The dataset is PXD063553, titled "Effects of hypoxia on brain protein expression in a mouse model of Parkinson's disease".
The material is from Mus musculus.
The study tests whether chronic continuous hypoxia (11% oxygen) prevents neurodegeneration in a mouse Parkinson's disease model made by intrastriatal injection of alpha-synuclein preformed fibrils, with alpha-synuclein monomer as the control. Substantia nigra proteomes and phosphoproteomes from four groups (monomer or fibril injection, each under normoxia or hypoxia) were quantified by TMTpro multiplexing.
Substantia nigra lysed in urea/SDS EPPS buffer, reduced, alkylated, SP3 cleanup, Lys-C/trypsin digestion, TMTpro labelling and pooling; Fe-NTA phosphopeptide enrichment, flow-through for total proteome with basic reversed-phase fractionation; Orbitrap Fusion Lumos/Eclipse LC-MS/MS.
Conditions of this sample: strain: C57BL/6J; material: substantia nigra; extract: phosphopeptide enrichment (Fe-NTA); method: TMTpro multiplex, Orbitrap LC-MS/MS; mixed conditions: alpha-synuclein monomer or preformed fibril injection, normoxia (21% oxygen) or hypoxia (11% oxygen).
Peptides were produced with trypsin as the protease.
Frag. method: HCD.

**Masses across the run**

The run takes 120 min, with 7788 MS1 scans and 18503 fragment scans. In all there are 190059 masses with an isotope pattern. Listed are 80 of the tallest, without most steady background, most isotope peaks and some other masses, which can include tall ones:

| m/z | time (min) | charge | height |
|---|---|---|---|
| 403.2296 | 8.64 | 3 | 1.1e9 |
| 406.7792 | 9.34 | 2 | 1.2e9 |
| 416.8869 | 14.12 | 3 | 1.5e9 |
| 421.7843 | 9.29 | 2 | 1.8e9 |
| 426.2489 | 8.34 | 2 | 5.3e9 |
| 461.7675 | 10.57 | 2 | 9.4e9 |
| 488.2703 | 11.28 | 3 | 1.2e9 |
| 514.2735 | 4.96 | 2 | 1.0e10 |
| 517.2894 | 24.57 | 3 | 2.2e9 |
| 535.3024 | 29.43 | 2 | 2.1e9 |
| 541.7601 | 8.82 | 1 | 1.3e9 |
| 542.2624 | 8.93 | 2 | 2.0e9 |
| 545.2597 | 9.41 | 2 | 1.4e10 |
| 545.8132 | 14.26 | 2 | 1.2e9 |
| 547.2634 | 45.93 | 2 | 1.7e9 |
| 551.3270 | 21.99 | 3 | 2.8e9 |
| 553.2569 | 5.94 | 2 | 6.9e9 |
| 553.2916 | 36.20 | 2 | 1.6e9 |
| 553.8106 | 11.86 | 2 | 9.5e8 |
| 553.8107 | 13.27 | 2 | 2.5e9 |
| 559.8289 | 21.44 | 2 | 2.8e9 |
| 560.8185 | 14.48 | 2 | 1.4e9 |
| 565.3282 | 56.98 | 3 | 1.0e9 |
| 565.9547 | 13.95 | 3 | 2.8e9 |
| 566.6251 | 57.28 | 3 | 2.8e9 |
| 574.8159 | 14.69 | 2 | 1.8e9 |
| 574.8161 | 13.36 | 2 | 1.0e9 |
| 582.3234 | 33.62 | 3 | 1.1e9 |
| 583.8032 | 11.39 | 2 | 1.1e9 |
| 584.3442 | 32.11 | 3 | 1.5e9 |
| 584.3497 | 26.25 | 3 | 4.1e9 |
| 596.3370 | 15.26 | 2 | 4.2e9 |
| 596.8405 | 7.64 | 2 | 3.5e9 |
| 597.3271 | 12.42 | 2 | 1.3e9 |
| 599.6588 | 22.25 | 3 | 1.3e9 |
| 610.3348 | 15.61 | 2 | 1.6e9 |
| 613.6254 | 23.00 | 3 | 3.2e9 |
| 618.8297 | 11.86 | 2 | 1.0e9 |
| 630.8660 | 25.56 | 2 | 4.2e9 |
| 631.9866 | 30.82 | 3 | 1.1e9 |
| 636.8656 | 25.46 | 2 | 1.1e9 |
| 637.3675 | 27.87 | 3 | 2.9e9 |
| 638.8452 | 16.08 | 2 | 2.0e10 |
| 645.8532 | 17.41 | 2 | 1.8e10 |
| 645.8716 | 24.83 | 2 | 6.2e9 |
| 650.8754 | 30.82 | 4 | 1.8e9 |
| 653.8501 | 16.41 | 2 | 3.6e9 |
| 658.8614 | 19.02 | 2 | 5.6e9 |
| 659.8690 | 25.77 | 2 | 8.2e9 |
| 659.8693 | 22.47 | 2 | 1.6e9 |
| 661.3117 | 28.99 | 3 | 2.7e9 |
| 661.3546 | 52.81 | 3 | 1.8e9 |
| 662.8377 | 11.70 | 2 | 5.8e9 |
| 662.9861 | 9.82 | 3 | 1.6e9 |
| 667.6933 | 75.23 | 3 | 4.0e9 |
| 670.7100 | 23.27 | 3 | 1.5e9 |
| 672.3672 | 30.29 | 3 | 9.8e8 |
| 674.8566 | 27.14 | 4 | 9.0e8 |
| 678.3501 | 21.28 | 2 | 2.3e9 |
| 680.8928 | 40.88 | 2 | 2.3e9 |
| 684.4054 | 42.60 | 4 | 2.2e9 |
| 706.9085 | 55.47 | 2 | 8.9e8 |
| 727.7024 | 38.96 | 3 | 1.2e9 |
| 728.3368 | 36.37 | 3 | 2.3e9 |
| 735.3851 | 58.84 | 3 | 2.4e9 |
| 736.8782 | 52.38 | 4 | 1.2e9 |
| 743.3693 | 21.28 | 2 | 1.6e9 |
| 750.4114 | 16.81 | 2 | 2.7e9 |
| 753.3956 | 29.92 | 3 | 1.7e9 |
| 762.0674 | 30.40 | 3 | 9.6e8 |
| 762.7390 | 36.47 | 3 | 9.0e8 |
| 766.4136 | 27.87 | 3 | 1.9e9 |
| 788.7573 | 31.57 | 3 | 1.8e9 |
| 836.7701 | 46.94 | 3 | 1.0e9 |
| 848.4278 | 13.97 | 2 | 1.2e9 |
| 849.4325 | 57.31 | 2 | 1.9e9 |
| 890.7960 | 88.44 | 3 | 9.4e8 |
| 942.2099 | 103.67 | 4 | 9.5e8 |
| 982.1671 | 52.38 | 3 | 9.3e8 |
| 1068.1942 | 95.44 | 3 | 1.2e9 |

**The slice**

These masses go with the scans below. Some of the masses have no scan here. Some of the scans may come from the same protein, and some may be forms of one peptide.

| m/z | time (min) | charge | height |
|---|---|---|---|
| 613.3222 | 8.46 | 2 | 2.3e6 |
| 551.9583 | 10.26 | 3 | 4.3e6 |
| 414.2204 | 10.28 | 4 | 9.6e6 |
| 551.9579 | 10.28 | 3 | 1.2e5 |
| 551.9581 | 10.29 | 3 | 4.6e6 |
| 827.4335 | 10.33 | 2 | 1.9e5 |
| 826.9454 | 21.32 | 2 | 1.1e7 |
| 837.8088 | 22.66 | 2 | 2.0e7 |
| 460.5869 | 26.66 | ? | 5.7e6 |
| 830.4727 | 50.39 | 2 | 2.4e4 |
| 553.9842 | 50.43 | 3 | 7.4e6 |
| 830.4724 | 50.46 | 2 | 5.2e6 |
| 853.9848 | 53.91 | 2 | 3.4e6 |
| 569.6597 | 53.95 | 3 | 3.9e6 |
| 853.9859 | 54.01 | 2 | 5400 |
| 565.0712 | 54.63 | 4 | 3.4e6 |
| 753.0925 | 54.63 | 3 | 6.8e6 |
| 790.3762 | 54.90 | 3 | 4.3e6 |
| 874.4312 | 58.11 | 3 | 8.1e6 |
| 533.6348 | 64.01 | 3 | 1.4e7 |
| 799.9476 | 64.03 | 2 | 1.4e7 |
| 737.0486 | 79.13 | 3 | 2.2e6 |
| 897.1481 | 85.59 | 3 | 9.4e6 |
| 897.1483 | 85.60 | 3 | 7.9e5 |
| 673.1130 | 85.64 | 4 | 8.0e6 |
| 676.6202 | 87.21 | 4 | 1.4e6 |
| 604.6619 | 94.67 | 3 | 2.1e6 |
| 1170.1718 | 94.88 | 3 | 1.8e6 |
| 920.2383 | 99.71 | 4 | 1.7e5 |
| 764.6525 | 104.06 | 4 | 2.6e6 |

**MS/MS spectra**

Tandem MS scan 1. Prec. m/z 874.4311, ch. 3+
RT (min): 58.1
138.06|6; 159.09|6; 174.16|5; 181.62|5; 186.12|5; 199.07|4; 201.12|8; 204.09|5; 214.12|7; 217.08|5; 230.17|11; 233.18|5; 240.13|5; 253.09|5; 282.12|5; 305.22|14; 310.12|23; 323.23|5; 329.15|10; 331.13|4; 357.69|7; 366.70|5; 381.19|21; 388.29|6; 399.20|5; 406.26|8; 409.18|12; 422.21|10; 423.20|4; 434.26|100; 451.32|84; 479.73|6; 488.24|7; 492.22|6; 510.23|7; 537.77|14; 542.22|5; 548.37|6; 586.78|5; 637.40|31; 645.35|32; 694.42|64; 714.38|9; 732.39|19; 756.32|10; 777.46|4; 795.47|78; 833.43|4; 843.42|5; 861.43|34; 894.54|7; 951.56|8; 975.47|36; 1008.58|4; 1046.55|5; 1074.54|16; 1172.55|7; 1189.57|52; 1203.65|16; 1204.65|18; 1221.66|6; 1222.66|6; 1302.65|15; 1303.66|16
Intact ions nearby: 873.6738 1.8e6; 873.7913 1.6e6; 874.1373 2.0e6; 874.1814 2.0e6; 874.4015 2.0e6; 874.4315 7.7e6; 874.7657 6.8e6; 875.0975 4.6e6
Sequence: (tmtpro)-EPNSENVDISS(ph)GGGVTGWK(tmtpro)
Estimated probability: 60%
Not ruled out: (tmtpro)-EPNSENVDIS(ph)SGGGVTGWK(tmtpro) - 40%
From: Ras-related protein Rab-10 (Rab10, P61027)
Peak assignments for the first candidate:
138.06|6 ?; 159.09|6 W immonium; 174.16|5 ?; 181.62|5 ?; 186.12|5 int(NV-CO); 199.07|4 int(SE-H2O); 201.12|8 int(IS); 204.09|5 ?; 214.12|7 int(NV); 217.08|5 int(SE); 230.17|11 ?; 233.18|5 ?; 240.13|5 ?; 253.09|5 ?; 282.12|5 ?; 305.22|14 tag ion; 310.12|23 ?; 323.23|5 ?; 329.15|10 int(NVD); 331.13|4 int(NSE); 357.69|7 ?; 366.70|5 ?; 381.19|21 ?; 388.29|6 ?; 399.20|5 ?; 406.26|8 a1; 409.18|12 ?; 422.21|10 ?; 423.20|4 ?; 434.26|100 b1; 451.32|84 y1; 479.73|6 ?; 488.24|7 ?; 492.22|6 ?; 510.23|7 ?; 537.77|14 ?; 542.22|5 int(PNSEN); 548.37|6 ?; 586.78|5 ?; 637.40|31 y2; 645.35|32 b3; 694.42|64 y3; 714.38|9 b4-H2O; 732.39|19 b4; 756.32|10 ?; 777.46|4 y4-H2O; 795.47|78 y4; 833.43|4 a5; 843.42|5 b5-H2O; 861.43|34 b5; 894.54|7 y5; 951.56|8 y6; 975.47|36 b6; 1008.58|4 y7; 1046.55|5 a7; 1074.54|16 b7; 1172.55|7 b8-NH3; 1189.57|52 b8; 1203.65|16 ?; 1204.65|18 ?; 1221.66|6 y10-H3PO4; 1222.66|6 y10-H3PO4 iso1; 1302.65|15 b9; 1303.66|16 b9 iso1

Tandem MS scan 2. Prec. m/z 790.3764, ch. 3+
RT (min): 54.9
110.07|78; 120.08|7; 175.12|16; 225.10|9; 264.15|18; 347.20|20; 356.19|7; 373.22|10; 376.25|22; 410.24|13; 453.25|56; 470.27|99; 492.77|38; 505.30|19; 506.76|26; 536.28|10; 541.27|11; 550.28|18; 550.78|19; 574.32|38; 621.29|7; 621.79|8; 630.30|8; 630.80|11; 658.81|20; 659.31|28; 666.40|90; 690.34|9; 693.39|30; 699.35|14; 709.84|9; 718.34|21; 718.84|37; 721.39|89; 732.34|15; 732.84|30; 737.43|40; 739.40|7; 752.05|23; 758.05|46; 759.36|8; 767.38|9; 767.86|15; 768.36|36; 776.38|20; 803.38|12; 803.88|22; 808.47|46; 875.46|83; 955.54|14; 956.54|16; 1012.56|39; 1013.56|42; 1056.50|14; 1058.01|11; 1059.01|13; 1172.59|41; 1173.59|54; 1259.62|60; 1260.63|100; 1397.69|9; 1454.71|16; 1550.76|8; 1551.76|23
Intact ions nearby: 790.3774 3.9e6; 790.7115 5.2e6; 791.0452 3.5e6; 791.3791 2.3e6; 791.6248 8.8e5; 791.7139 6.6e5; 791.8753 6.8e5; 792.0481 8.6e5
Sequence: (tmtpro)-AES(ph)FPGHSC(cam)GFAAPVPPTR
Estimated probability: 99%
From: Rho GTPase-activating protein 32 (Arhgap32, Q811P8)
Peak assignments:
110.07|78 H immonium; 120.08|7 F immonium; 175.12|16 y1; 225.10|9 int(HS); 264.15|18 ?; 347.20|20 ?; 356.19|7 y3-NH3; 373.22|10 y3; 376.25|22 b1; 410.24|13 ?; 453.25|56 y4-NH3; 470.27|99 y4; 492.77|38 ?; 505.30|19 b2; 506.76|26 b7-H3PO4++; 536.28|10 ?; 541.27|11 ?; 550.28|18 b8-H3PO4++; 550.78|19 b8-H3PO4++ iso1; 574.32|38 b3-H3PO4; 621.29|7 ?; 621.79|8 ?; 630.30|8 b9-H3PO4++; 630.80|11 b9-H3PO4++ iso1; 658.81|20 b10-H3PO4++; 659.31|28 b10-H3PO4++ iso1; 666.40|90 y6; 690.34|9 ?; 693.39|30 ?; 699.35|14 ?; 709.84|9 ?; 718.34|21 ?; 718.84|37 y14-NH3++; 721.39|89 b4-H3PO4; 732.34|15 b11-H3PO4++; 732.84|30 ?; 737.43|40 y7; 739.40|7 ?; 752.05|23 ?; 758.05|46 ?; 759.36|8 ?; 767.38|9 ?; 767.86|15 b12-H3PO4++; 768.36|36 ?; 776.38|20 ?; 803.38|12 b13-H3PO4++; 803.88|22 b13-H3PO4++ iso1; 808.47|46 y8; 875.46|83 b6-H3PO4; 955.54|14 y9; 956.54|16 y9 iso1; 1012.56|39 y10; 1013.56|42 y10 iso1; 1056.50|14 ?; 1058.01|11 ?; 1059.01|13 ?; 1172.59|41 y11; 1173.59|54 y11 iso1; 1259.62|60 y12; 1260.63|100 ?; 1397.69|9 ?; 1454.71|16 ?; 1550.76|8 y15; 1551.76|23 ?

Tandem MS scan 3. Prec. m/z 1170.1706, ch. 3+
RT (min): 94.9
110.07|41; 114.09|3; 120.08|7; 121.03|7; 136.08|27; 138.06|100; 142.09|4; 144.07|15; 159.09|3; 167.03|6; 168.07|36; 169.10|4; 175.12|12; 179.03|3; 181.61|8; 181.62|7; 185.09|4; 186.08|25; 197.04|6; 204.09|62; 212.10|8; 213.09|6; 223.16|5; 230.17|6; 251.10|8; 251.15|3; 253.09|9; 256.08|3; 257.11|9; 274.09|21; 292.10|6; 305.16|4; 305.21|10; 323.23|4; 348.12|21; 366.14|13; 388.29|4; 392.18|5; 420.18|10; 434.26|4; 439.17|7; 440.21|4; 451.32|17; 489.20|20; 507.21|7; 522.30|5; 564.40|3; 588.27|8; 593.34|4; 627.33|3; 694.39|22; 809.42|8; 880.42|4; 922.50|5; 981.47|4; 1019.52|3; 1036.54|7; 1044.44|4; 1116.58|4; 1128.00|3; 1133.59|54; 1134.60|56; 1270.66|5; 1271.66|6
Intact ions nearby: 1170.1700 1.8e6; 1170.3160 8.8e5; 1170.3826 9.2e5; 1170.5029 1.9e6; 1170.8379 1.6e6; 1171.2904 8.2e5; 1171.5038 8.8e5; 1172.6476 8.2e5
Sequence: not identified

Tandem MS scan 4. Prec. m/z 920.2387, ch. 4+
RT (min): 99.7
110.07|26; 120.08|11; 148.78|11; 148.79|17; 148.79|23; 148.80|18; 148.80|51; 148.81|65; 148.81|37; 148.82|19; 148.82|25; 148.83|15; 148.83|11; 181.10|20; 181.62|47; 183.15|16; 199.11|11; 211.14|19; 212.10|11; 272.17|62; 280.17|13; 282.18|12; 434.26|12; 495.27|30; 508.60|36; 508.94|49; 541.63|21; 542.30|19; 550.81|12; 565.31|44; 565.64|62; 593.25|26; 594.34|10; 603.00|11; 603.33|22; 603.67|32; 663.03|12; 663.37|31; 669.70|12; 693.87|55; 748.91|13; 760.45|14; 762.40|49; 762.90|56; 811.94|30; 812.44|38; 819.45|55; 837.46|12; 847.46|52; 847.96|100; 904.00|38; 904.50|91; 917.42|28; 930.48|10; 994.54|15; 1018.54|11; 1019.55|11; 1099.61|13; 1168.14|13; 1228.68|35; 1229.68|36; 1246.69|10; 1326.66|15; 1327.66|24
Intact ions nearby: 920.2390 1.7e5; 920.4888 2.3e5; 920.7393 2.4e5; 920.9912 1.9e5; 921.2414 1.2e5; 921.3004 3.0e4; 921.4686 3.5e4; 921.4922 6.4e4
Sequence: (tmtpro)-ELPSRPDGVMHVALPTVFTPLAQPNLPGS(ph)PR
Estimated probability: 90%
From: von Willebrand factor A domain-containing protein 5B2 (Vwa5b2, Q3UR50)
Peak assignments:
110.07|26 H immonium; 120.08|11 F immonium; 148.78|11 ?; 148.79|17 ?; 148.79|23 ?; 148.80|18 ?; 148.80|51 ?; 148.81|65 ?; 148.81|37 ?; 148.82|19 ?; 148.82|25 ?; 148.83|15 ?; 148.83|11 ?; 181.10|20 ?; 181.62|47 ?; 183.15|16 ?; 199.11|11 ?; 211.14|19 ?; 212.10|11 ?; 272.17|62 y2; 280.17|13 ?; 282.18|12 int(ALP); 434.26|12 b1; 495.27|30 y5-H3PO4; 508.60|36 b11+++; 508.94|49 b11+++ iso1; 541.63|21 b12+++; 542.30|19 ?; 550.81|12 ?; 565.31|44 b13+++; 565.64|62 b13+++ iso1; 593.25|26 y5; 594.34|10 ?; 603.00|11 b14+++; 603.33|22 b14+++ iso1; 603.67|32 b14+++ iso2; 663.03|12 ?; 663.37|31 ?; 669.70|12 ?; 693.87|55 b10++; 748.91|13 ?; 760.45|14 ?; 762.40|49 b11++; 762.90|56 b11++ iso1; 811.94|30 b12++; 812.44|38 b12++ iso1; 819.45|55 y8-H3PO4; 837.46|12 ?; 847.46|52 b13++; 847.96|100 b13++ iso1; 904.00|38 b14++; 904.50|91 ?; 917.42|28 y8; 930.48|10 ?; 994.54|15 ?; 1018.54|11 y10-H3PO4; 1019.55|11 y10-H3PO4 iso1; 1099.61|13 b7; 1168.14|13 ?; 1228.68|35 y12-H3PO4; 1229.68|36 y12-H3PO4 iso1; 1246.69|10 ?; 1326.66|15 y12; 1327.66|24 y12 iso1

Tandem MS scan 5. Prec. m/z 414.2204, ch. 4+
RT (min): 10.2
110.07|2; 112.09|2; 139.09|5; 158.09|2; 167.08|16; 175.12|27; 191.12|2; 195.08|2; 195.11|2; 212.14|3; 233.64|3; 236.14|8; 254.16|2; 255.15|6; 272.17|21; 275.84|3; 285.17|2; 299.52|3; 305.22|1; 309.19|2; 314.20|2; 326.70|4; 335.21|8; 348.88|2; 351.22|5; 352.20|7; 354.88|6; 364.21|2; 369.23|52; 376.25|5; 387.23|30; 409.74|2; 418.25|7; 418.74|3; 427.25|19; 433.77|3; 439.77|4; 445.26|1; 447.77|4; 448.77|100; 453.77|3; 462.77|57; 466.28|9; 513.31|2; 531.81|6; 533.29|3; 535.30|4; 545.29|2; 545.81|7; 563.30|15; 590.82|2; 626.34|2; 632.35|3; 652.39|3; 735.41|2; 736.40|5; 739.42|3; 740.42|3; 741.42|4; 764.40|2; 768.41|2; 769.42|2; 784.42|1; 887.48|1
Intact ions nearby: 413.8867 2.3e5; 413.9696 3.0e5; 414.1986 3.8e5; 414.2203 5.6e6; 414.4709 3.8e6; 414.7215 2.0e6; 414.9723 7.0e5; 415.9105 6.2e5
Sequence: (tmtpro)-AHRPSAPS(ph)PPPR
Estimated probability: 95%
From: LysM and putative peptidoglycan-binding domain-containing protein 2 (Lysmd2, Q9D7V2)
Peak assignments:
110.07|2 H immonium; 112.09|2 R-NH3 immonium; 139.09|5 ?; 158.09|2 y1-NH3; 167.08|16 ?; 175.12|27 y1; 191.12|2 ?; 195.08|2 ?; 195.11|2 int(PP); 212.14|3 ?; 233.64|3 y4++; 236.14|8 ?; 254.16|2 y2-H2O; 255.15|6 y2-NH3; 272.17|21 y2; 275.84|3 ?; 285.17|2 b5+++; 299.52|3 ?; 305.22|1 tag ion; 309.19|2 ?; 314.20|2 ?; 326.70|4 b3-NH3++; 335.21|8 b3++; 348.88|2 ?; 351.22|5 y3-H2O; 352.20|7 y3-NH3; 354.88|6 ?; 364.21|2 ?; 369.23|52 y3; 376.25|5 b1; 387.23|30 ?; 409.74|2 ?; 418.25|7 b5-H2O++; 418.74|3 b5-NH3++; 427.25|19 b5++; 433.77|3 ?; 439.77|4 ?; 445.26|1 ?; 447.77|4 ?; 448.77|100 ?; 453.77|3 b6-H2O++; 462.77|57 b6++; 466.28|9 y4; 513.31|2 b2; 531.81|6 ?; 533.29|3 ?; 535.30|4 y5-H3PO4; 545.29|2 ?; 545.81|7 b8-H3PO4++; 563.30|15 ?; 590.82|2 y11-H3PO4++; 626.34|2 ?; 632.35|3 y6-H3PO4; 652.39|3 b3-NH3; 735.41|2 ?; 736.40|5 ?; 739.42|3 ?; 740.42|3 ?; 741.42|4 ?; 764.40|2 ?; 768.41|2 ?; 769.42|2 ?; 784.42|1 ?; 887.48|1 y9-H3PO4

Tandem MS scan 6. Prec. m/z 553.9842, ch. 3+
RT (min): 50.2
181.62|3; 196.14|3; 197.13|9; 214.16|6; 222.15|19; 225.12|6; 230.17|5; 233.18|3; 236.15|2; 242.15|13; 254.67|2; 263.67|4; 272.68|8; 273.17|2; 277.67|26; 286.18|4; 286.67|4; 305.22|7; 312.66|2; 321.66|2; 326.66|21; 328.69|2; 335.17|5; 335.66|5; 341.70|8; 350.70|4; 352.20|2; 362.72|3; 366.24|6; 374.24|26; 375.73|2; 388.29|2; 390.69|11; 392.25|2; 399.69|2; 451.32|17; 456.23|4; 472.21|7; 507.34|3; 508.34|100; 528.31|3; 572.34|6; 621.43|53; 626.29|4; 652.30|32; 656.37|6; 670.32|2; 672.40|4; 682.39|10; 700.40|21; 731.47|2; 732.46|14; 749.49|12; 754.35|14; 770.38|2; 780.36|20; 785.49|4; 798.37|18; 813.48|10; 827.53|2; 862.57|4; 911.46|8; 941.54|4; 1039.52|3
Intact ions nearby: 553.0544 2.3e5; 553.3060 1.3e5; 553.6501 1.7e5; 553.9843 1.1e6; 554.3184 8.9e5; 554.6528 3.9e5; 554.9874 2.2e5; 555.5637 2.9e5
Sequence: (tmtpro)-S(ph)PTQLQLGK(tmtpro)
Estimated probability: 99%
From: Rho GTPase-activating protein 32 (Arhgap32, Q811P8)
Peak assignments:
181.62|3 ?; 196.14|3 ?; 197.13|9 ?; 214.16|6 int(QL-CO); 222.15|19 ?; 225.12|6 ?; 230.17|5 ?; 233.18|3 ?; 236.15|2 ?; 242.15|13 int(QL); 254.67|2 y2++; 263.67|4 ?; 272.68|8 ?; 273.17|2 ?; 277.67|26 ?; 286.18|4 ?; 286.67|4 ?; 305.22|7 tag ion; 312.66|2 ?; 321.66|2 ?; 326.66|21 ?; 328.69|2 ?; 335.17|5 ?; 335.66|5 ?; 341.70|8 ?; 350.70|4 ?; 352.20|2 ?; 362.72|3 ?; 366.24|6 ?; 374.24|26 ?; 375.73|2 ?; 388.29|2 ?; 390.69|11 ?; 392.25|2 ?; 399.69|2 ?; 451.32|17 y1; 456.23|4 ?; 472.21|7 b1; 507.34|3 ?; 508.34|100 y2; 528.31|3 ?; 572.34|6 b3-H3PO4; 621.43|53 y3; 626.29|4 ?; 652.30|32 b3-H2O; 656.37|6 ?; 670.32|2 b3; 672.40|4 ?; 682.39|10 ?; 700.40|21 b4-H3PO4; 731.47|2 y4-H2O; 732.46|14 y4-NH3; 749.49|12 y4; 754.35|14 ?; 770.38|2 a4; 780.36|20 b4-H2O; 785.49|4 ?; 798.37|18 b4; 813.48|10 b5-H3PO4; 827.53|2 ?; 862.57|4 y5; 911.46|8 b5; 941.54|4 b6-H3PO4; 1039.52|3 b6

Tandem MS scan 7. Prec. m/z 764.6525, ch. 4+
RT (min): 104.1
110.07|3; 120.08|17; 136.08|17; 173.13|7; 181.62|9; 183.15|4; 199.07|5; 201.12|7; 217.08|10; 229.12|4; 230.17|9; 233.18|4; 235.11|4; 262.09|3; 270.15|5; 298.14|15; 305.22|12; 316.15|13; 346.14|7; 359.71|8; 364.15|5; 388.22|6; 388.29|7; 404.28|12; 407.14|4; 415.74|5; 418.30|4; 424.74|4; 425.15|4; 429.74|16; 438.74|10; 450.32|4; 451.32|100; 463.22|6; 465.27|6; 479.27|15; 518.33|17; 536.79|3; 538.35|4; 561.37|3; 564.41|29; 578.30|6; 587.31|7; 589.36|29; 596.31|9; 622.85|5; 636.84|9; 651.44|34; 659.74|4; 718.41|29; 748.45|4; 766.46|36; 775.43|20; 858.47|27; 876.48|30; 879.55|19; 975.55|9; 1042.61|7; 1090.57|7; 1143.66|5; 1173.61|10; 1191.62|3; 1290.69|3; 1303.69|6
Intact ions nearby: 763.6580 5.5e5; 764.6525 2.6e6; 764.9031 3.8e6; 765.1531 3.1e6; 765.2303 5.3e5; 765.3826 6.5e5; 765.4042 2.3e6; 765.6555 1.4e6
Sequence: (tmtpro)-VNAEGTVDTVFSEVC(cam)TYLDSLK(tmtpro)
Estimated probability: 99%
From: Adenylate kinase isoenzyme 1 (Ak1, Q9R0Y5)
Peak assignments:
110.07|3 ?; 120.08|17 F immonium; 136.08|17 Y immonium; 173.13|7 int(TV-CO); 181.62|9 ?; 183.15|4 ?; 199.07|5 int(DT-H2O); 201.12|7 int(TV); 217.08|10 int(DT); 229.12|4 int(EV); 230.17|9 ?; 233.18|4 ?; 235.11|4 int(FS); 262.09|3 int(C(cam)T); 270.15|5 ?; 298.14|15 int(TVD-H2O); 305.22|12 tag ion; 316.15|13 int(TVD); 346.14|7 int(FSE-H2O); 359.71|8 ?; 364.15|5 int(FSE); 388.22|6 ?; 388.29|7 ?; 404.28|12 b1; 407.14|4 int(C(cam)TY-H2O); 415.74|5 ?; 418.30|4 ?; 424.74|4 ?; 425.15|4 int(C(cam)TY); 429.74|16 ?; 438.74|10 ?; 450.32|4 ?; 451.32|100 y1; 463.22|6 int(DTVF); 465.27|6 ?; 479.27|15 ?; 518.33|17 b2; 536.79|3 ?; 538.35|4 ?; 561.37|3 a3; 564.41|29 y2; 578.30|6 ?; 587.31|7 ?; 589.36|29 b3; 596.31|9 ?; 622.85|5 ?; 636.84|9 ?; 651.44|34 y3; 659.74|4 ?; 718.41|29 b4; 748.45|4 y4-H2O; 766.46|36 y4; 775.43|20 b5; 858.47|27 b6-H2O; 876.48|30 b6; 879.55|19 y5; 975.55|9 b7; 1042.61|7 y6; 1090.57|7 b8; 1143.66|5 y7; 1173.61|10 b9-H2O; 1191.62|3 b9; 1290.69|3 b10; 1303.69|6 y8

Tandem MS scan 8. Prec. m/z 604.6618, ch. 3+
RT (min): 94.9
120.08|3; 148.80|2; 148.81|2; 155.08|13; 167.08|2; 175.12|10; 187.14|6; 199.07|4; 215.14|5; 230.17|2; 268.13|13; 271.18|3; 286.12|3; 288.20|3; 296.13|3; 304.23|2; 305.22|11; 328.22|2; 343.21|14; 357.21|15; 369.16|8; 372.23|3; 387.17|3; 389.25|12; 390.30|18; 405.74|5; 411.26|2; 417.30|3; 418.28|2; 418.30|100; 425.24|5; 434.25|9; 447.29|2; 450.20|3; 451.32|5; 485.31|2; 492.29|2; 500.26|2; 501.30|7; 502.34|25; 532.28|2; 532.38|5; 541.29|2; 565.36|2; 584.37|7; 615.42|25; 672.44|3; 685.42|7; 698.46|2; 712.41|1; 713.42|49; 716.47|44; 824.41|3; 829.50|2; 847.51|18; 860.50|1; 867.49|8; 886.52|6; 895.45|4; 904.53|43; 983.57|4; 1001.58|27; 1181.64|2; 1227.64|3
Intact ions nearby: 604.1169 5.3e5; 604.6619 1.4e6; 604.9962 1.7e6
Sequence: (tmtpro)-LPS(ph)EPGMTLLTIR
Estimated probability: 99%
From: Axin interactor, dorsalization-associated protein (Aida, Q8C4Q6)
Peak assignments:
120.08|3 ?; 148.80|2 ?; 148.81|2 ?; 155.08|13 int(PG); 167.08|2 ?; 175.12|10 y1; 187.14|6 int(TL-CO); 199.07|4 ?; 215.14|5 int(TL); 230.17|2 ?; 268.13|13 ?; 271.18|3 y2-NH3; 286.12|3 int(PGM); 288.20|3 y2; 296.13|3 ?; 304.23|2 ?; 305.22|11 tag ion; 328.22|2 int(TLL); 343.21|14 ?; 357.21|15 ?; 369.16|8 ?; 372.23|3 y3-NH3; 387.17|3 int(PGMT); 389.25|12 y3; 390.30|18 a1; 405.74|5 ?; 411.26|2 ?; 417.30|3 ?; 418.28|2 ?; 418.30|100 b1; 425.24|5 ?; 434.25|9 ?; 447.29|2 ?; 450.20|3 ?; 451.32|5 ?; 485.31|2 y4-NH3; 492.29|2 y9-H2O++; 500.26|2 int(PGMTL); 501.30|7 y9++; 502.34|25 y4; 532.28|2 ?; 532.38|5 ?; 541.29|2 ?; 565.36|2 ?; 584.37|7 b3-H3PO4; 615.42|25 y5; 672.44|3 ?; 685.42|7 ?; 698.46|2 y6-H2O; 712.41|1 ?; 713.42|49 b4-H3PO4; 716.47|44 y6; 824.41|3 ?; 829.50|2 y7-H2O; 847.51|18 y7; 860.50|1 ?; 867.49|8 b6-H3PO4; 886.52|6 y8-H2O; 895.45|4 ?; 904.53|43 y8; 983.57|4 y9-H2O; 1001.58|27 y9; 1181.64|2 ?; 1227.64|3 ?

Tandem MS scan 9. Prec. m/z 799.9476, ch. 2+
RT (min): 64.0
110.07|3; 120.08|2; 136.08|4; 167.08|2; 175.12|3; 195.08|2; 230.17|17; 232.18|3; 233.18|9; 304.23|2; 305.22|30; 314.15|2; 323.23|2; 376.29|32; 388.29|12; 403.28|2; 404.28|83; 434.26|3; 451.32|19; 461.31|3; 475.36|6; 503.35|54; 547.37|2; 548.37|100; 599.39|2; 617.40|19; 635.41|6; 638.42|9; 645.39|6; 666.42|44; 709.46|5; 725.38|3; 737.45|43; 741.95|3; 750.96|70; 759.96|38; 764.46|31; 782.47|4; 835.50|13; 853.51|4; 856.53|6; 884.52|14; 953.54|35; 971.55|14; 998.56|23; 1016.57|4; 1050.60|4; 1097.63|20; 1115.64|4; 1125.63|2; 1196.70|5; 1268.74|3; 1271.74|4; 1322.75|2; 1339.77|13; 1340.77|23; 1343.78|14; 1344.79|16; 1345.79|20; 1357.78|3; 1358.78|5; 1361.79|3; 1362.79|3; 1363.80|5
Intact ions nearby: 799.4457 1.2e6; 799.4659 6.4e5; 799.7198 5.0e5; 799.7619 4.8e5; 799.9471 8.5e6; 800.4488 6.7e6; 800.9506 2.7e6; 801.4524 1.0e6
Sequence: (tmtpro)-VVYAFS(ph)PK(tmtpro)
Estimated probability: 99%
From: Rho GTPase-activating protein 32 (Arhgap32, Q811P8)
Peak assignments:
110.07|3 ?; 120.08|2 F immonium; 136.08|4 Y immonium; 167.08|2 ?; 175.12|3 ?; 195.08|2 ?; 230.17|17 ?; 232.18|3 ?; 233.18|9 ?; 304.23|2 ?; 305.22|30 tag ion; 314.15|2 ?; 323.23|2 ?; 376.29|32 a1; 388.29|12 ?; 403.28|2 ?; 404.28|83 b1; 434.26|3 ?; 451.32|19 y1; 461.31|3 ?; 475.36|6 a2; 503.35|54 b2; 547.37|2 ?; 548.37|100 y2; 599.39|2 ?; 617.40|19 y3-H3PO4; 635.41|6 ?; 638.42|9 a3; 645.39|6 ?; 666.42|44 b3; 709.46|5 a4; 725.38|3 ?; 737.45|43 b4; 741.95|3 ?; 750.96|70 precursor-H3PO4++; 759.96|38 ?; 764.46|31 y4-H3PO4; 782.47|4 ?; 835.50|13 y5-H3PO4; 853.51|4 ?; 856.53|6 a5; 884.52|14 b5; 953.54|35 b6-H3PO4; 971.55|14 ?; 998.56|23 y6-H3PO4; 1016.57|4 ?; 1050.60|4 b7-H3PO4; 1097.63|20 y7-H3PO4; 1115.64|4 ?; 1125.63|2 ?; 1196.70|5 ?; 1268.74|3 ?; 1271.74|4 ?; 1322.75|2 ?; 1339.77|13 ?; 1340.77|23 ?; 1343.78|14 ?; 1344.79|16 ?; 1345.79|20 ?; 1357.78|3 ?; 1358.78|5 ?; 1361.79|3 ?; 1362.79|3 ?; 1363.80|5 ?

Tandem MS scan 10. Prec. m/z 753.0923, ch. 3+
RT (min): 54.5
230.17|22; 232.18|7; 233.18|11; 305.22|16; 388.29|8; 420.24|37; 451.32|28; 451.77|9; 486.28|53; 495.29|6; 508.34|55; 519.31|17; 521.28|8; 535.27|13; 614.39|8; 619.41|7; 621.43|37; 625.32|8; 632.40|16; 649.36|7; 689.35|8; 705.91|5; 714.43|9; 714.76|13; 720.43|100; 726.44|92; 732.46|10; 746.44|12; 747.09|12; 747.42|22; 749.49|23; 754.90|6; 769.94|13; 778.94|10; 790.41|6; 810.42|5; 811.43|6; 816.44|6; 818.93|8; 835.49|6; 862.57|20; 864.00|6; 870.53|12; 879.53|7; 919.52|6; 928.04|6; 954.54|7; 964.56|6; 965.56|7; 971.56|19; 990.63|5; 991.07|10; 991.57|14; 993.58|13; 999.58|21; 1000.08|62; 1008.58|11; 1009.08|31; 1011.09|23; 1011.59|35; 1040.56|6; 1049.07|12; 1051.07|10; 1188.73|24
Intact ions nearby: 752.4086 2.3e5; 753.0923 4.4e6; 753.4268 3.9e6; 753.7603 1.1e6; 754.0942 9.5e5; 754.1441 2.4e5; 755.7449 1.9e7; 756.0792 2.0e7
Compared with scan 6, this peptide measures about 597.32 Da heavier. Recurring here: that scan's y1, y2, y3, y4 and y5.
Sequence: (tmtpro)-DVINRS(ph)PTQLQLGK(tmtpro)
Estimated probability: 99%
From: Rho GTPase-activating protein 32 (Arhgap32, Q811P8)
Peak assignments:
230.17|22 ?; 232.18|7 ?; 233.18|11 ?; 305.22|16 tag ion; 388.29|8 ?; 420.24|37 b1; 451.32|28 y1; 451.77|9 b5++; 486.28|53 b6-H3PO4++; 495.29|6 ?; 508.34|55 y2; 519.31|17 b2; 521.28|8 ?; 535.27|13 b6++; 614.39|8 b3-H2O; 619.41|7 ?; 621.43|37 y3; 625.32|8 b8-H2O++; 632.40|16 b3; 649.36|7 b9-H3PO4++; 689.35|8 b9-H2O++; 705.91|5 b10-H3PO4++; 714.43|9 ?; 714.76|13 ?; 720.43|100 precursor-H3PO4+++; 726.44|92 ?; 732.46|10 y4-NH3; 746.44|12 b4; 747.09|12 precursor-H2O+++; 747.42|22 precursor-NH3+++; 749.49|23 y4; 754.90|6 b10++; 769.94|13 b11-H3PO4++; 778.94|10 ?; 790.41|6 ?; 810.42|5 ?; 811.43|6 ?; 816.44|6 ?; 818.93|8 b11++; 835.49|6 ?; 862.57|20 y5; 864.00|6 ?; 870.53|12 y13-H3PO4++; 879.53|7 ?; 919.52|6 y13++; 928.04|6 ?; 954.54|7 ?; 964.56|6 ?; 965.56|7 ?; 971.56|19 b6-H3PO4; 990.63|5 y6; 991.07|10 ?; 991.57|14 ?; 993.58|13 ?; 999.58|21 ?; 1000.08|62 ?; 1008.58|11 ?; 1009.08|31 ?; 1011.09|23 ?; 1011.59|35 ?; 1040.56|6 ?; 1049.07|12 ?; 1051.07|10 ?; 1188.73|24 y8

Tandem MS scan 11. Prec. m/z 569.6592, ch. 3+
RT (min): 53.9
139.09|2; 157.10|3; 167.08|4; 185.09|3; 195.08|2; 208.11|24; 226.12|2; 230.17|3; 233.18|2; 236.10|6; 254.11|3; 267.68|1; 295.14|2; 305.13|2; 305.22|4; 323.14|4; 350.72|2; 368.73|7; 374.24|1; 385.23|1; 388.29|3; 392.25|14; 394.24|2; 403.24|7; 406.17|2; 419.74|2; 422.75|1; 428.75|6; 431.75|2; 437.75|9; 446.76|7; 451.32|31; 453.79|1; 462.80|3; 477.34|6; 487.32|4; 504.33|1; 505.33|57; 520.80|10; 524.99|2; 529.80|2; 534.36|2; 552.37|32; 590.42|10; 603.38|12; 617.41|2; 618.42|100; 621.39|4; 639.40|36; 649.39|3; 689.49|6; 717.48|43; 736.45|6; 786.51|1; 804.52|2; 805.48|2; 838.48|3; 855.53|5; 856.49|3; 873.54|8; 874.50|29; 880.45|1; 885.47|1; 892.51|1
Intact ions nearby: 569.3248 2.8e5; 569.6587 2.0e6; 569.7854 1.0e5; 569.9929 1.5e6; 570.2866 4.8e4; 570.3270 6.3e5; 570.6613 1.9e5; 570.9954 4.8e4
Sequence: (tmtpro)-SLLVSS(ph)PSTK(tmtpro)
Estimated probability: 99%
From: Rho GTPase-activating protein 32 (Arhgap32, Q811P8)
Peak assignments:
139.09|2 ?; 157.10|3 int(PS-CO); 167.08|4 int(PS-H2O); 185.09|3 int(PS); 195.08|2 ?; 208.11|24 ?; 226.12|2 ?; 230.17|3 ?; 233.18|2 ?; 236.10|6 ?; 254.11|3 ?; 267.68|1 y2-H2O++; 295.14|2 ?; 305.13|2 ?; 305.22|4 tag ion; 323.14|4 ?; 350.72|2 ?; 368.73|7 y4++; 374.24|1 ?; 385.23|1 ?; 388.29|3 ?; 392.25|14 b1; 394.24|2 ?; 403.24|7 y5-H3PO4++; 406.17|2 ?; 419.74|2 ?; 422.75|1 ?; 428.75|6 ?; 431.75|2 ?; 437.75|9 ?; 446.76|7 y6-H3PO4++; 451.32|31 y1; 453.79|1 ?; 462.80|3 ?; 477.34|6 a2; 487.32|4 b2-H2O; 504.33|1 ?; 505.33|57 b2; 520.80|10 ?; 524.99|2 ?; 529.80|2 ?; 534.36|2 y2-H2O; 552.37|32 y2; 590.42|10 a3; 603.38|12 ?; 617.41|2 ?; 618.42|100 b3; 621.39|4 y3-H2O; 639.40|36 y3; 649.39|3 ?; 689.49|6 a4; 717.48|43 b4; 736.45|6 y4; 786.51|1 b5-H2O; 804.52|2 b5; 805.48|2 y5-H3PO4; 838.48|3 ?; 855.53|5 ?; 856.49|3 ?; 873.54|8 b6-H3PO4; 874.50|29 ?; 880.45|1 ?; 885.47|1 ?; 892.51|1 y6-H3PO4

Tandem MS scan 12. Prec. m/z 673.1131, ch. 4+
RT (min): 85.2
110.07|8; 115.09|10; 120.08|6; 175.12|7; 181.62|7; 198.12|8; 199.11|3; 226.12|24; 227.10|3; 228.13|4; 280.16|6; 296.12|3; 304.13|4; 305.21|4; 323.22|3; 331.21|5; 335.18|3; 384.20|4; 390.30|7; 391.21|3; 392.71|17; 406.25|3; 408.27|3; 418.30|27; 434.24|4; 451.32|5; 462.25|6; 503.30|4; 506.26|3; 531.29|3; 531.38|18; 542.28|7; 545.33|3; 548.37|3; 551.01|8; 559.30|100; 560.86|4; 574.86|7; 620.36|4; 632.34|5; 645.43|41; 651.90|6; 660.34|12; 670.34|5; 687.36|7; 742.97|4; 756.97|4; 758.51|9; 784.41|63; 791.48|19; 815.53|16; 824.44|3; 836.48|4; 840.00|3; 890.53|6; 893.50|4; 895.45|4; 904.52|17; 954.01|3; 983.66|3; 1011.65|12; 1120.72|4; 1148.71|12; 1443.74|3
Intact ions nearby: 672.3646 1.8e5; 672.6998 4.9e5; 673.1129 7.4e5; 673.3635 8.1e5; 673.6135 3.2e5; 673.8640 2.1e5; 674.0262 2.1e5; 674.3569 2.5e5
Sequence: (tmtpro)-IINLGPVHPGPLS(ph)PEPQPMGVR
Estimated probability: 99%
From: Type 1 phosphatidylinositol 4,5-bisphosphate 4-phosphatase (Pip4p1, Q3TWL2)
Peak assignments:
110.07|8 H immonium; 115.09|10 ?; 120.08|6 ?; 175.12|7 y1; 181.62|7 ?; 198.12|8 int(PQ-CO); 199.11|3 int(PE-CO); 226.12|24 int(PQ); 227.10|3 int(PE); 228.13|4 int(IN); 280.16|6 y5++; 296.12|3 ?; 304.13|4 ?; 305.21|4 tag ion; 323.22|3 ?; 331.21|5 y3; 335.18|3 ?; 384.20|4 y7-NH3++; 390.30|7 a1; 391.21|3 int(GPVH); 392.71|17 y7++; 406.25|3 ?; 408.27|3 ?; 418.30|27 b1; 434.24|4 ?; 451.32|5 ?; 462.25|6 y4; 503.30|4 ?; 506.26|3 ?; 531.29|3 ?; 531.38|18 b2; 542.28|7 y5-NH3; 545.33|3 ?; 548.37|3 ?; 551.01|8 ?; 559.30|100 y5; 560.86|4 ?; 574.86|7 b8++; 620.36|4 ?; 632.34|5 ?; 645.43|41 b3; 651.90|6 b10++; 660.34|12 ?; 670.34|5 y6-NH3; 687.36|7 y6; 742.97|4 ?; 756.97|4 b12++; 758.51|9 b4; 784.41|63 y7; 791.48|19 b13-H3PO4++; 815.53|16 b5; 824.44|3 ?; 836.48|4 ?; 840.00|3 b14-H3PO4++; 890.53|6 ?; 893.50|4 ?; 895.45|4 y8-H2O; 904.52|17 b15-H3PO4++; 954.01|3 ?; 983.66|3 a7; 1011.65|12 b7; 1120.72|4 a8; 1148.71|12 b8; 1443.74|3 y14-H3PO4

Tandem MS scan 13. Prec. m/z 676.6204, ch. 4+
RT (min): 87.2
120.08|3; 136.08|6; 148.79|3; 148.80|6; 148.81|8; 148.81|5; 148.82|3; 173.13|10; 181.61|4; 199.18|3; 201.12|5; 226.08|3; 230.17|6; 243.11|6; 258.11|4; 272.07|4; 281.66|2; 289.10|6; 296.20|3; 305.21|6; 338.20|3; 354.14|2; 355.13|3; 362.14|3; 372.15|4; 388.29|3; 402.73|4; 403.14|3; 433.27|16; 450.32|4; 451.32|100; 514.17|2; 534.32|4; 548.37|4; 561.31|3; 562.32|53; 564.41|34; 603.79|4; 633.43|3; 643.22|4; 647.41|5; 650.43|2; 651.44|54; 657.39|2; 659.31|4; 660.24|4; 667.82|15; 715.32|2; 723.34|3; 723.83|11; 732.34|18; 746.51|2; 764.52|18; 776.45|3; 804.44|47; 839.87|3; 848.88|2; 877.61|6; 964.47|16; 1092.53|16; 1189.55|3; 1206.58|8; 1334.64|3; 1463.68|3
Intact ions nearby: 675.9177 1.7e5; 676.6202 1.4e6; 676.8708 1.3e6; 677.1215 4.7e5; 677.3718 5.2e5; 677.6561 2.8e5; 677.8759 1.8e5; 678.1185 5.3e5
Sequence: (tmtpro)-QEIEC(cam)QNQEYSLLLSIK(tmtpro)
Estimated probability: 99%
From: Keratin, type I cytoskeletal 9 (KRT9, P35527, Homo sapiens) (or a close relative), a common contaminant
Peak assignments:
120.08|3 ?; 136.08|6 Y immonium; 148.79|3 ?; 148.80|6 ?; 148.81|8 ?; 148.81|5 ?; 148.82|3 ?; 173.13|10 int(SL-CO); 181.61|4 ?; 199.18|3 ?; 201.12|5 int(SL); 226.08|3 ?; 230.17|6 ?; 243.11|6 int(QN); 258.11|4 int(QE); 272.07|4 ?; 281.66|2 ?; 289.10|6 int(C(cam)Q); 296.20|3 ?; 305.21|6 tag ion; 338.20|3 ?; 354.14|2 int(NQE-H2O); 355.13|3 ?; 362.14|3 ?; 372.15|4 int(NQE); 388.29|3 ?; 402.73|4 ?; 403.14|3 int(C(cam)QN); 433.27|16 b1; 450.32|4 ?; 451.32|100 y1; 514.17|2 ?; 534.32|4 a2; 548.37|4 ?; 561.31|3 ?; 562.32|53 b2; 564.41|34 y2; 603.79|4 ?; 633.43|3 y3-H2O; 643.22|4 ?; 647.41|5 a3; 650.43|2 ?; 651.44|54 y3; 657.39|2 b3-H2O; 659.31|4 ?; 660.24|4 ?; 667.82|15 ?; 715.32|2 ?; 723.34|3 ?; 723.83|11 ?; 732.34|18 ?; 746.51|2 y4-H2O; 764.52|18 y4; 776.45|3 a4; 804.44|47 b4; 839.87|3 ?; 848.88|2 ?; 877.61|6 y5; 964.47|16 b5; 1092.53|16 b6; 1189.55|3 b7-NH3; 1206.58|8 b7; 1334.64|3 b8; 1463.68|3 b9

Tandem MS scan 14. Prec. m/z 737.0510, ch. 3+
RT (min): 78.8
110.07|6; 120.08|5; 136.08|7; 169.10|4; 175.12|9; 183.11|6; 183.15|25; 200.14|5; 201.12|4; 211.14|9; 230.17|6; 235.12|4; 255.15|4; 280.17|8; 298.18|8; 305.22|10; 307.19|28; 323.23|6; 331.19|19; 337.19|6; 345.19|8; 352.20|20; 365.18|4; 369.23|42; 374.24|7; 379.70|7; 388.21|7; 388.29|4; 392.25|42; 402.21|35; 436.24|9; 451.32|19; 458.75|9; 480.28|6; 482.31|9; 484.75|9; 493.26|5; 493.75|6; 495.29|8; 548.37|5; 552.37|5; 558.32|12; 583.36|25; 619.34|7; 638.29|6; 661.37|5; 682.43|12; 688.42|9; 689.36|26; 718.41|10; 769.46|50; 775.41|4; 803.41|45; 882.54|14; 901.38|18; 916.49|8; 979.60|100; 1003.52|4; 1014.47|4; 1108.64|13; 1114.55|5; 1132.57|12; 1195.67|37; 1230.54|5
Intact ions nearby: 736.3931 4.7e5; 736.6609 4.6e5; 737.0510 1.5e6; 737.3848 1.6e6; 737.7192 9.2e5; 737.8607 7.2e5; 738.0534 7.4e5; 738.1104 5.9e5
Sequence: (tmtpro)-SPS(ph)MNISEPISVTLPPR
Estimated probability: 70%
Not ruled out: (tmtpro)-S(ph)PSMNISEPISVTLPPR - 30%
From: Rho GTPase-activating protein 32 (Arhgap32, Q811P8)
Peak assignments for the first candidate:
110.07|6 ?; 120.08|5 ?; 136.08|7 ?; 169.10|4 ?; 175.12|9 y1; 183.11|6 int(IS-H2O); 183.15|25 int(PI-CO); 200.14|5 ?; 201.12|4 int(IS); 211.14|9 int(PI); 230.17|6 ?; 235.12|4 ?; 255.15|4 y2-NH3; 280.17|8 int(PIS-H2O); 298.18|8 int(PIS); 305.22|10 tag ion; 307.19|28 ?; 323.23|6 ?; 331.19|19 ?; 337.19|6 ?; 345.19|8 ?; 352.20|20 y3-NH3; 365.18|4 ?; 369.23|42 y3; 374.24|7 ?; 379.70|7 ?; 388.21|7 ?; 388.29|4 ?; 392.25|42 b1; 402.21|35 ?; 436.24|9 ?; 451.32|19 ?; 458.75|9 ?; 480.28|6 ?; 482.31|9 y4; 484.75|9 ?; 493.26|5 ?; 493.75|6 ?; 495.29|8 ?; 548.37|5 ?; 552.37|5 ?; 558.32|12 b3-H3PO4; 583.36|25 y5; 619.34|7 ?; 638.29|6 b3-H2O; 661.37|5 ?; 682.43|12 y6; 688.42|9 ?; 689.36|26 b4-H3PO4; 718.41|10 ?; 769.46|50 y7; 775.41|4 ?; 803.41|45 b5-H3PO4; 882.54|14 y8; 901.38|18 b5; 916.49|8 b6-H3PO4; 979.60|100 y9; 1003.52|4 b7-H3PO4; 1014.47|4 b6; 1108.64|13 y10; 1114.55|5 ?; 1132.57|12 b8-H3PO4; 1195.67|37 y11; 1230.54|5 b8

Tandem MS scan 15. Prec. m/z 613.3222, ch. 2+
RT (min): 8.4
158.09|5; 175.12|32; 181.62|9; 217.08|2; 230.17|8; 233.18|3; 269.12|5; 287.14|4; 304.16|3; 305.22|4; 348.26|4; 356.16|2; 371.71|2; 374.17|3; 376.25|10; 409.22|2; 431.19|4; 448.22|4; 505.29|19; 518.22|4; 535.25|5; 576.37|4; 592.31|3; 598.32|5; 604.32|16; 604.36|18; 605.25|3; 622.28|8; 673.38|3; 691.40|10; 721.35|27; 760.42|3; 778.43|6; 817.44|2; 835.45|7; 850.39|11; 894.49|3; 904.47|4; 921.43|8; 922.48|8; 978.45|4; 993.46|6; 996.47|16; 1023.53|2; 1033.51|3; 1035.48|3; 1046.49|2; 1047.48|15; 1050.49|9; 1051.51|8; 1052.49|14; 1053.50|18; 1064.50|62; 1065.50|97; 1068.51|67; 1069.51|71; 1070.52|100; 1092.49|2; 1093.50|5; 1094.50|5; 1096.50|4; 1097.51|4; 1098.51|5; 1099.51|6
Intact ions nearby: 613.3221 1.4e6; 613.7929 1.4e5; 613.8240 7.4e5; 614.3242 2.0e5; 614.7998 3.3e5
Sequence: (tmtpro)-AEVSSGSER
Estimated probability: 99%
From: Adenylate kinase isoenzyme 1 (Ak1, Q9R0Y5)
Peak assignments:
158.09|5 y1-NH3; 175.12|32 y1; 181.62|9 ?; 217.08|2 ?; 230.17|8 ?; 233.18|3 ?; 269.12|5 ?; 287.14|4 y2-NH3; 304.16|3 y2; 305.22|4 tag ion; 348.26|4 a1; 356.16|2 ?; 371.71|2 ?; 374.17|3 y3-NH3; 376.25|10 b1; 409.22|2 ?; 431.19|4 y4-NH3; 448.22|4 y4; 505.29|19 b2; 518.22|4 y5-NH3; 535.25|5 y5; 576.37|4 a3; 592.31|3 ?; 598.32|5 ?; 604.32|16 precursor-H2O++; 604.36|18 b3; 605.25|3 y6-NH3; 622.28|8 y6; 673.38|3 b4-H2O; 691.40|10 b4; 721.35|27 y7; 760.42|3 b5-H2O; 778.43|6 b5; 817.44|2 b6-H2O; 835.45|7 b6; 850.39|11 y8; 894.49|3 a7; 904.47|4 b7-H2O; 921.43|8 ?; 922.48|8 b7; 978.45|4 ?; 993.46|6 ?; 996.47|16 ?; 1023.53|2 ?; 1033.51|3 b8-H2O; 1035.48|3 ?; 1046.49|2 ?; 1047.48|15 ?; 1050.49|9 ?; 1051.51|8 ?; 1052.49|14 ?; 1053.50|18 ?; 1064.50|62 ?; 1065.50|97 ?; 1068.51|67 ?; 1069.51|71 ?; 1070.52|100 ?; 1092.49|2 ?; 1093.50|5 ?; 1094.50|5 ?; 1096.50|4 ?; 1097.51|4 ?; 1098.51|5 ?; 1099.51|6 ?

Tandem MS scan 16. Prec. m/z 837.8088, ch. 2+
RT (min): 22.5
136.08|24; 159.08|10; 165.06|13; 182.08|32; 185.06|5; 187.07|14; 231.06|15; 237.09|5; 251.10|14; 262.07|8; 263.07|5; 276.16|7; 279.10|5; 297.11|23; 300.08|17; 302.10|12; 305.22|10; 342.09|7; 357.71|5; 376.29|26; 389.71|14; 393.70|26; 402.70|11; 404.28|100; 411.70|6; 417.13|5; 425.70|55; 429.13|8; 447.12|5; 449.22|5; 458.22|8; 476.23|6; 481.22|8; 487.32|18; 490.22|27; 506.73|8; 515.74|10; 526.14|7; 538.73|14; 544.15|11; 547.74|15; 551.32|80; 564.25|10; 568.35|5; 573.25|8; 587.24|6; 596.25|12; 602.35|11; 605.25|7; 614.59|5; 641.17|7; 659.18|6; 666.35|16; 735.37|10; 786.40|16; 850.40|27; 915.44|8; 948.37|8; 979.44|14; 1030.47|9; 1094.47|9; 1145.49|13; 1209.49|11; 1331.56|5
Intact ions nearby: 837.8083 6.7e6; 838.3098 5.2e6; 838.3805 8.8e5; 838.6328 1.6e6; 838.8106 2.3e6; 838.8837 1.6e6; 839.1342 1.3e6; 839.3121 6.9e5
Sequence: (tmtpro)-VM(ox)DS(ph)DEDDADY
Estimated probability: 99%
From: Programmed cell death protein 5 (Pdcd5, P56812)
Peak assignments:
136.08|24 Y immonium; 159.08|10 int(DA-CO); 165.06|13 ?; 182.08|32 y1; 185.06|5 ?; 187.07|14 int(DA); 231.06|15 int(DD); 237.09|5 ?; 251.10|14 ?; 262.07|8 ?; 263.07|5 int(M(ox)D); 276.16|7 ?; 279.10|5 y2-H2O; 297.11|23 y2; 300.08|17 ?; 302.10|12 int(DDA); 305.22|10 tag ion; 342.09|7 ?; 357.71|5 ?; 376.29|26 a1; 389.71|14 ?; 393.70|26 ?; 402.70|11 ?; 404.28|100 b1; 411.70|6 ?; 417.13|5 int(DDAD); 425.70|55 ?; 429.13|8 ?; 447.12|5 ?; 449.22|5 ?; 458.22|8 ?; 476.23|6 ?; 481.22|8 ?; 487.32|18 b2-CH4SO; 490.22|27 ?; 506.73|8 ?; 515.74|10 ?; 526.14|7 ?; 538.73|14 ?; 544.15|11 ?; 547.74|15 ?; 551.32|80 b2; 564.25|10 ?; 568.35|5 ?; 573.25|8 ?; 587.24|6 ?; 596.25|12 ?; 602.35|11 b3-CH4SO; 605.25|7 ?; 614.59|5 ?; 641.17|7 ?; 659.18|6 ?; 666.35|16 b3; 735.37|10 b4-H3PO4; 786.40|16 ?; 850.40|27 b5-H3PO4; 915.44|8 ?; 948.37|8 b5; 979.44|14 b6-H3PO4; 1030.47|9 ?; 1094.47|9 b7-H3PO4; 1145.49|13 ?; 1209.49|11 b8-H3PO4; 1331.56|5 ?

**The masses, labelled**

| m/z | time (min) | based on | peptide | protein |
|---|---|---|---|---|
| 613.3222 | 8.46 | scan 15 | (tmtpro)-AEVSSGSER | Ak1 |
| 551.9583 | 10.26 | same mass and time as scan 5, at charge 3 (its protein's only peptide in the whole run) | (tmtpro)-AHRPSAPS(ph)PPPR | Lysmd2 (rests on one peptide) |
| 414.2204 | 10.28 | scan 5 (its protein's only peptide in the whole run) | (tmtpro)-AHRPSAPS(ph)PPPR | Lysmd2 (rests on one peptide) |
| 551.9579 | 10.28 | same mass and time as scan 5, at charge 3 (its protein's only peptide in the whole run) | (tmtpro)-AHRPSAPS(ph)PPPR | Lysmd2 (rests on one peptide) |
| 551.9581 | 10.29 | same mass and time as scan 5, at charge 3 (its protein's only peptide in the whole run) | (tmtpro)-AHRPSAPS(ph)PPPR | Lysmd2 (rests on one peptide) |
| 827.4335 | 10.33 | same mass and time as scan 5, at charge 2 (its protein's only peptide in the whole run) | (tmtpro)-AHRPSAPS(ph)PPPR | Lysmd2 (rests on one peptide) |
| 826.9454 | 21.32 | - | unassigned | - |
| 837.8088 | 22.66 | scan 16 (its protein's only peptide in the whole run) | (tmtpro)-VM(ox)DS(ph)DEDDADY | Pdcd5 (rests on one peptide) |
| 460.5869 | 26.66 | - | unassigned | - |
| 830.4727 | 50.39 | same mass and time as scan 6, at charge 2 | (tmtpro)-S(ph)PTQLQLGK(tmtpro) | Arhgap32 |
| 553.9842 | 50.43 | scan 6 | (tmtpro)-S(ph)PTQLQLGK(tmtpro) | Arhgap32 |
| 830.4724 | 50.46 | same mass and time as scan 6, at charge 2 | (tmtpro)-S(ph)PTQLQLGK(tmtpro) | Arhgap32 |
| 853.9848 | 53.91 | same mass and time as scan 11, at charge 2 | (tmtpro)-SLLVSS(ph)PSTK(tmtpro) | Arhgap32 |
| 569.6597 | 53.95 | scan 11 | (tmtpro)-SLLVSS(ph)PSTK(tmtpro) | Arhgap32 |
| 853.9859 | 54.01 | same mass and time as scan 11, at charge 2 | (tmtpro)-SLLVSS(ph)PSTK(tmtpro) | Arhgap32 |
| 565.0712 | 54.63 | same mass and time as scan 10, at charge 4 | (tmtpro)-DVINRS(ph)PTQLQLGK(tmtpro) | Arhgap32 |
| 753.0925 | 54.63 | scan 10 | (tmtpro)-DVINRS(ph)PTQLQLGK(tmtpro) | Arhgap32 |
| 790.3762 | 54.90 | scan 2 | (tmtpro)-AES(ph)FPGHSC(cam)GFAAPVPPTR | Arhgap32 |
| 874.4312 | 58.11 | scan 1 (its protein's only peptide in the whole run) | (tmtpro)-EPNSENVDISS(ph)GGGVTGWK(tmtpro) (site uncertain) | Rab10 (rests on one peptide) |
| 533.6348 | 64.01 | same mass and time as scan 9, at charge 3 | (tmtpro)-VVYAFS(ph)PK(tmtpro) | Arhgap32 |
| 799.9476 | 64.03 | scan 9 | (tmtpro)-VVYAFS(ph)PK(tmtpro) | Arhgap32 |
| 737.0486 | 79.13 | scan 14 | (tmtpro)-SPS(ph)MNISEPISVTLPPR (site uncertain) | Arhgap32 |
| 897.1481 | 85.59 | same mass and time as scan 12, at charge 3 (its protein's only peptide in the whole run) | (tmtpro)-IINLGPVHPGPLS(ph)PEPQPMGVR | Pip4p1 (rests on one peptide) |
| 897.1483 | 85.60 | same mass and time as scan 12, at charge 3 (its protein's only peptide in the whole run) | (tmtpro)-IINLGPVHPGPLS(ph)PEPQPMGVR | Pip4p1 (rests on one peptide) |
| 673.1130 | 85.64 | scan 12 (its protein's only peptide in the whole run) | (tmtpro)-IINLGPVHPGPLS(ph)PEPQPMGVR | Pip4p1 (rests on one peptide) |
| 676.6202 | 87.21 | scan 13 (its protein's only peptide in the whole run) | (tmtpro)-QEIEC(cam)QNQEYSLLLSIK(tmtpro) | KRT9 of Homo sapiens (or a close relative), a contaminant (rests on one peptide) |
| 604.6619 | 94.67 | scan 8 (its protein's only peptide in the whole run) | (tmtpro)-LPS(ph)EPGMTLLTIR | Aida (rests on one peptide) |
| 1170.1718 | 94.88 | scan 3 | unassigned | - |
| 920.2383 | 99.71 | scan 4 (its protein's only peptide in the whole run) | (tmtpro)-ELPSRPDGVMHVALPTVFTPLAQPNLPGS(ph)PR | Vwa5b2 (rests on one peptide) |
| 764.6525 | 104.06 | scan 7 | (tmtpro)-VNAEGTVDTVFSEVC(cam)TYLDSLK(tmtpro) | Ak1 |

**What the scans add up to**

- Scans 2, 6, 9, 10, 11 and 14: 6 peptides of Rho GTPase-activating protein 32 (Arhgap32, Q811P8). These scans cover residues 587-596, 887-894, 902-918, 947-960 and 1403-1421 of its 2089 residues.
- Scans 7 and 15: 2 peptides of Adenylate kinase isoenzyme 1 (Ak1, Q9R0Y5). These scans cover residues 45-53 and 173-194 of its 194 residues.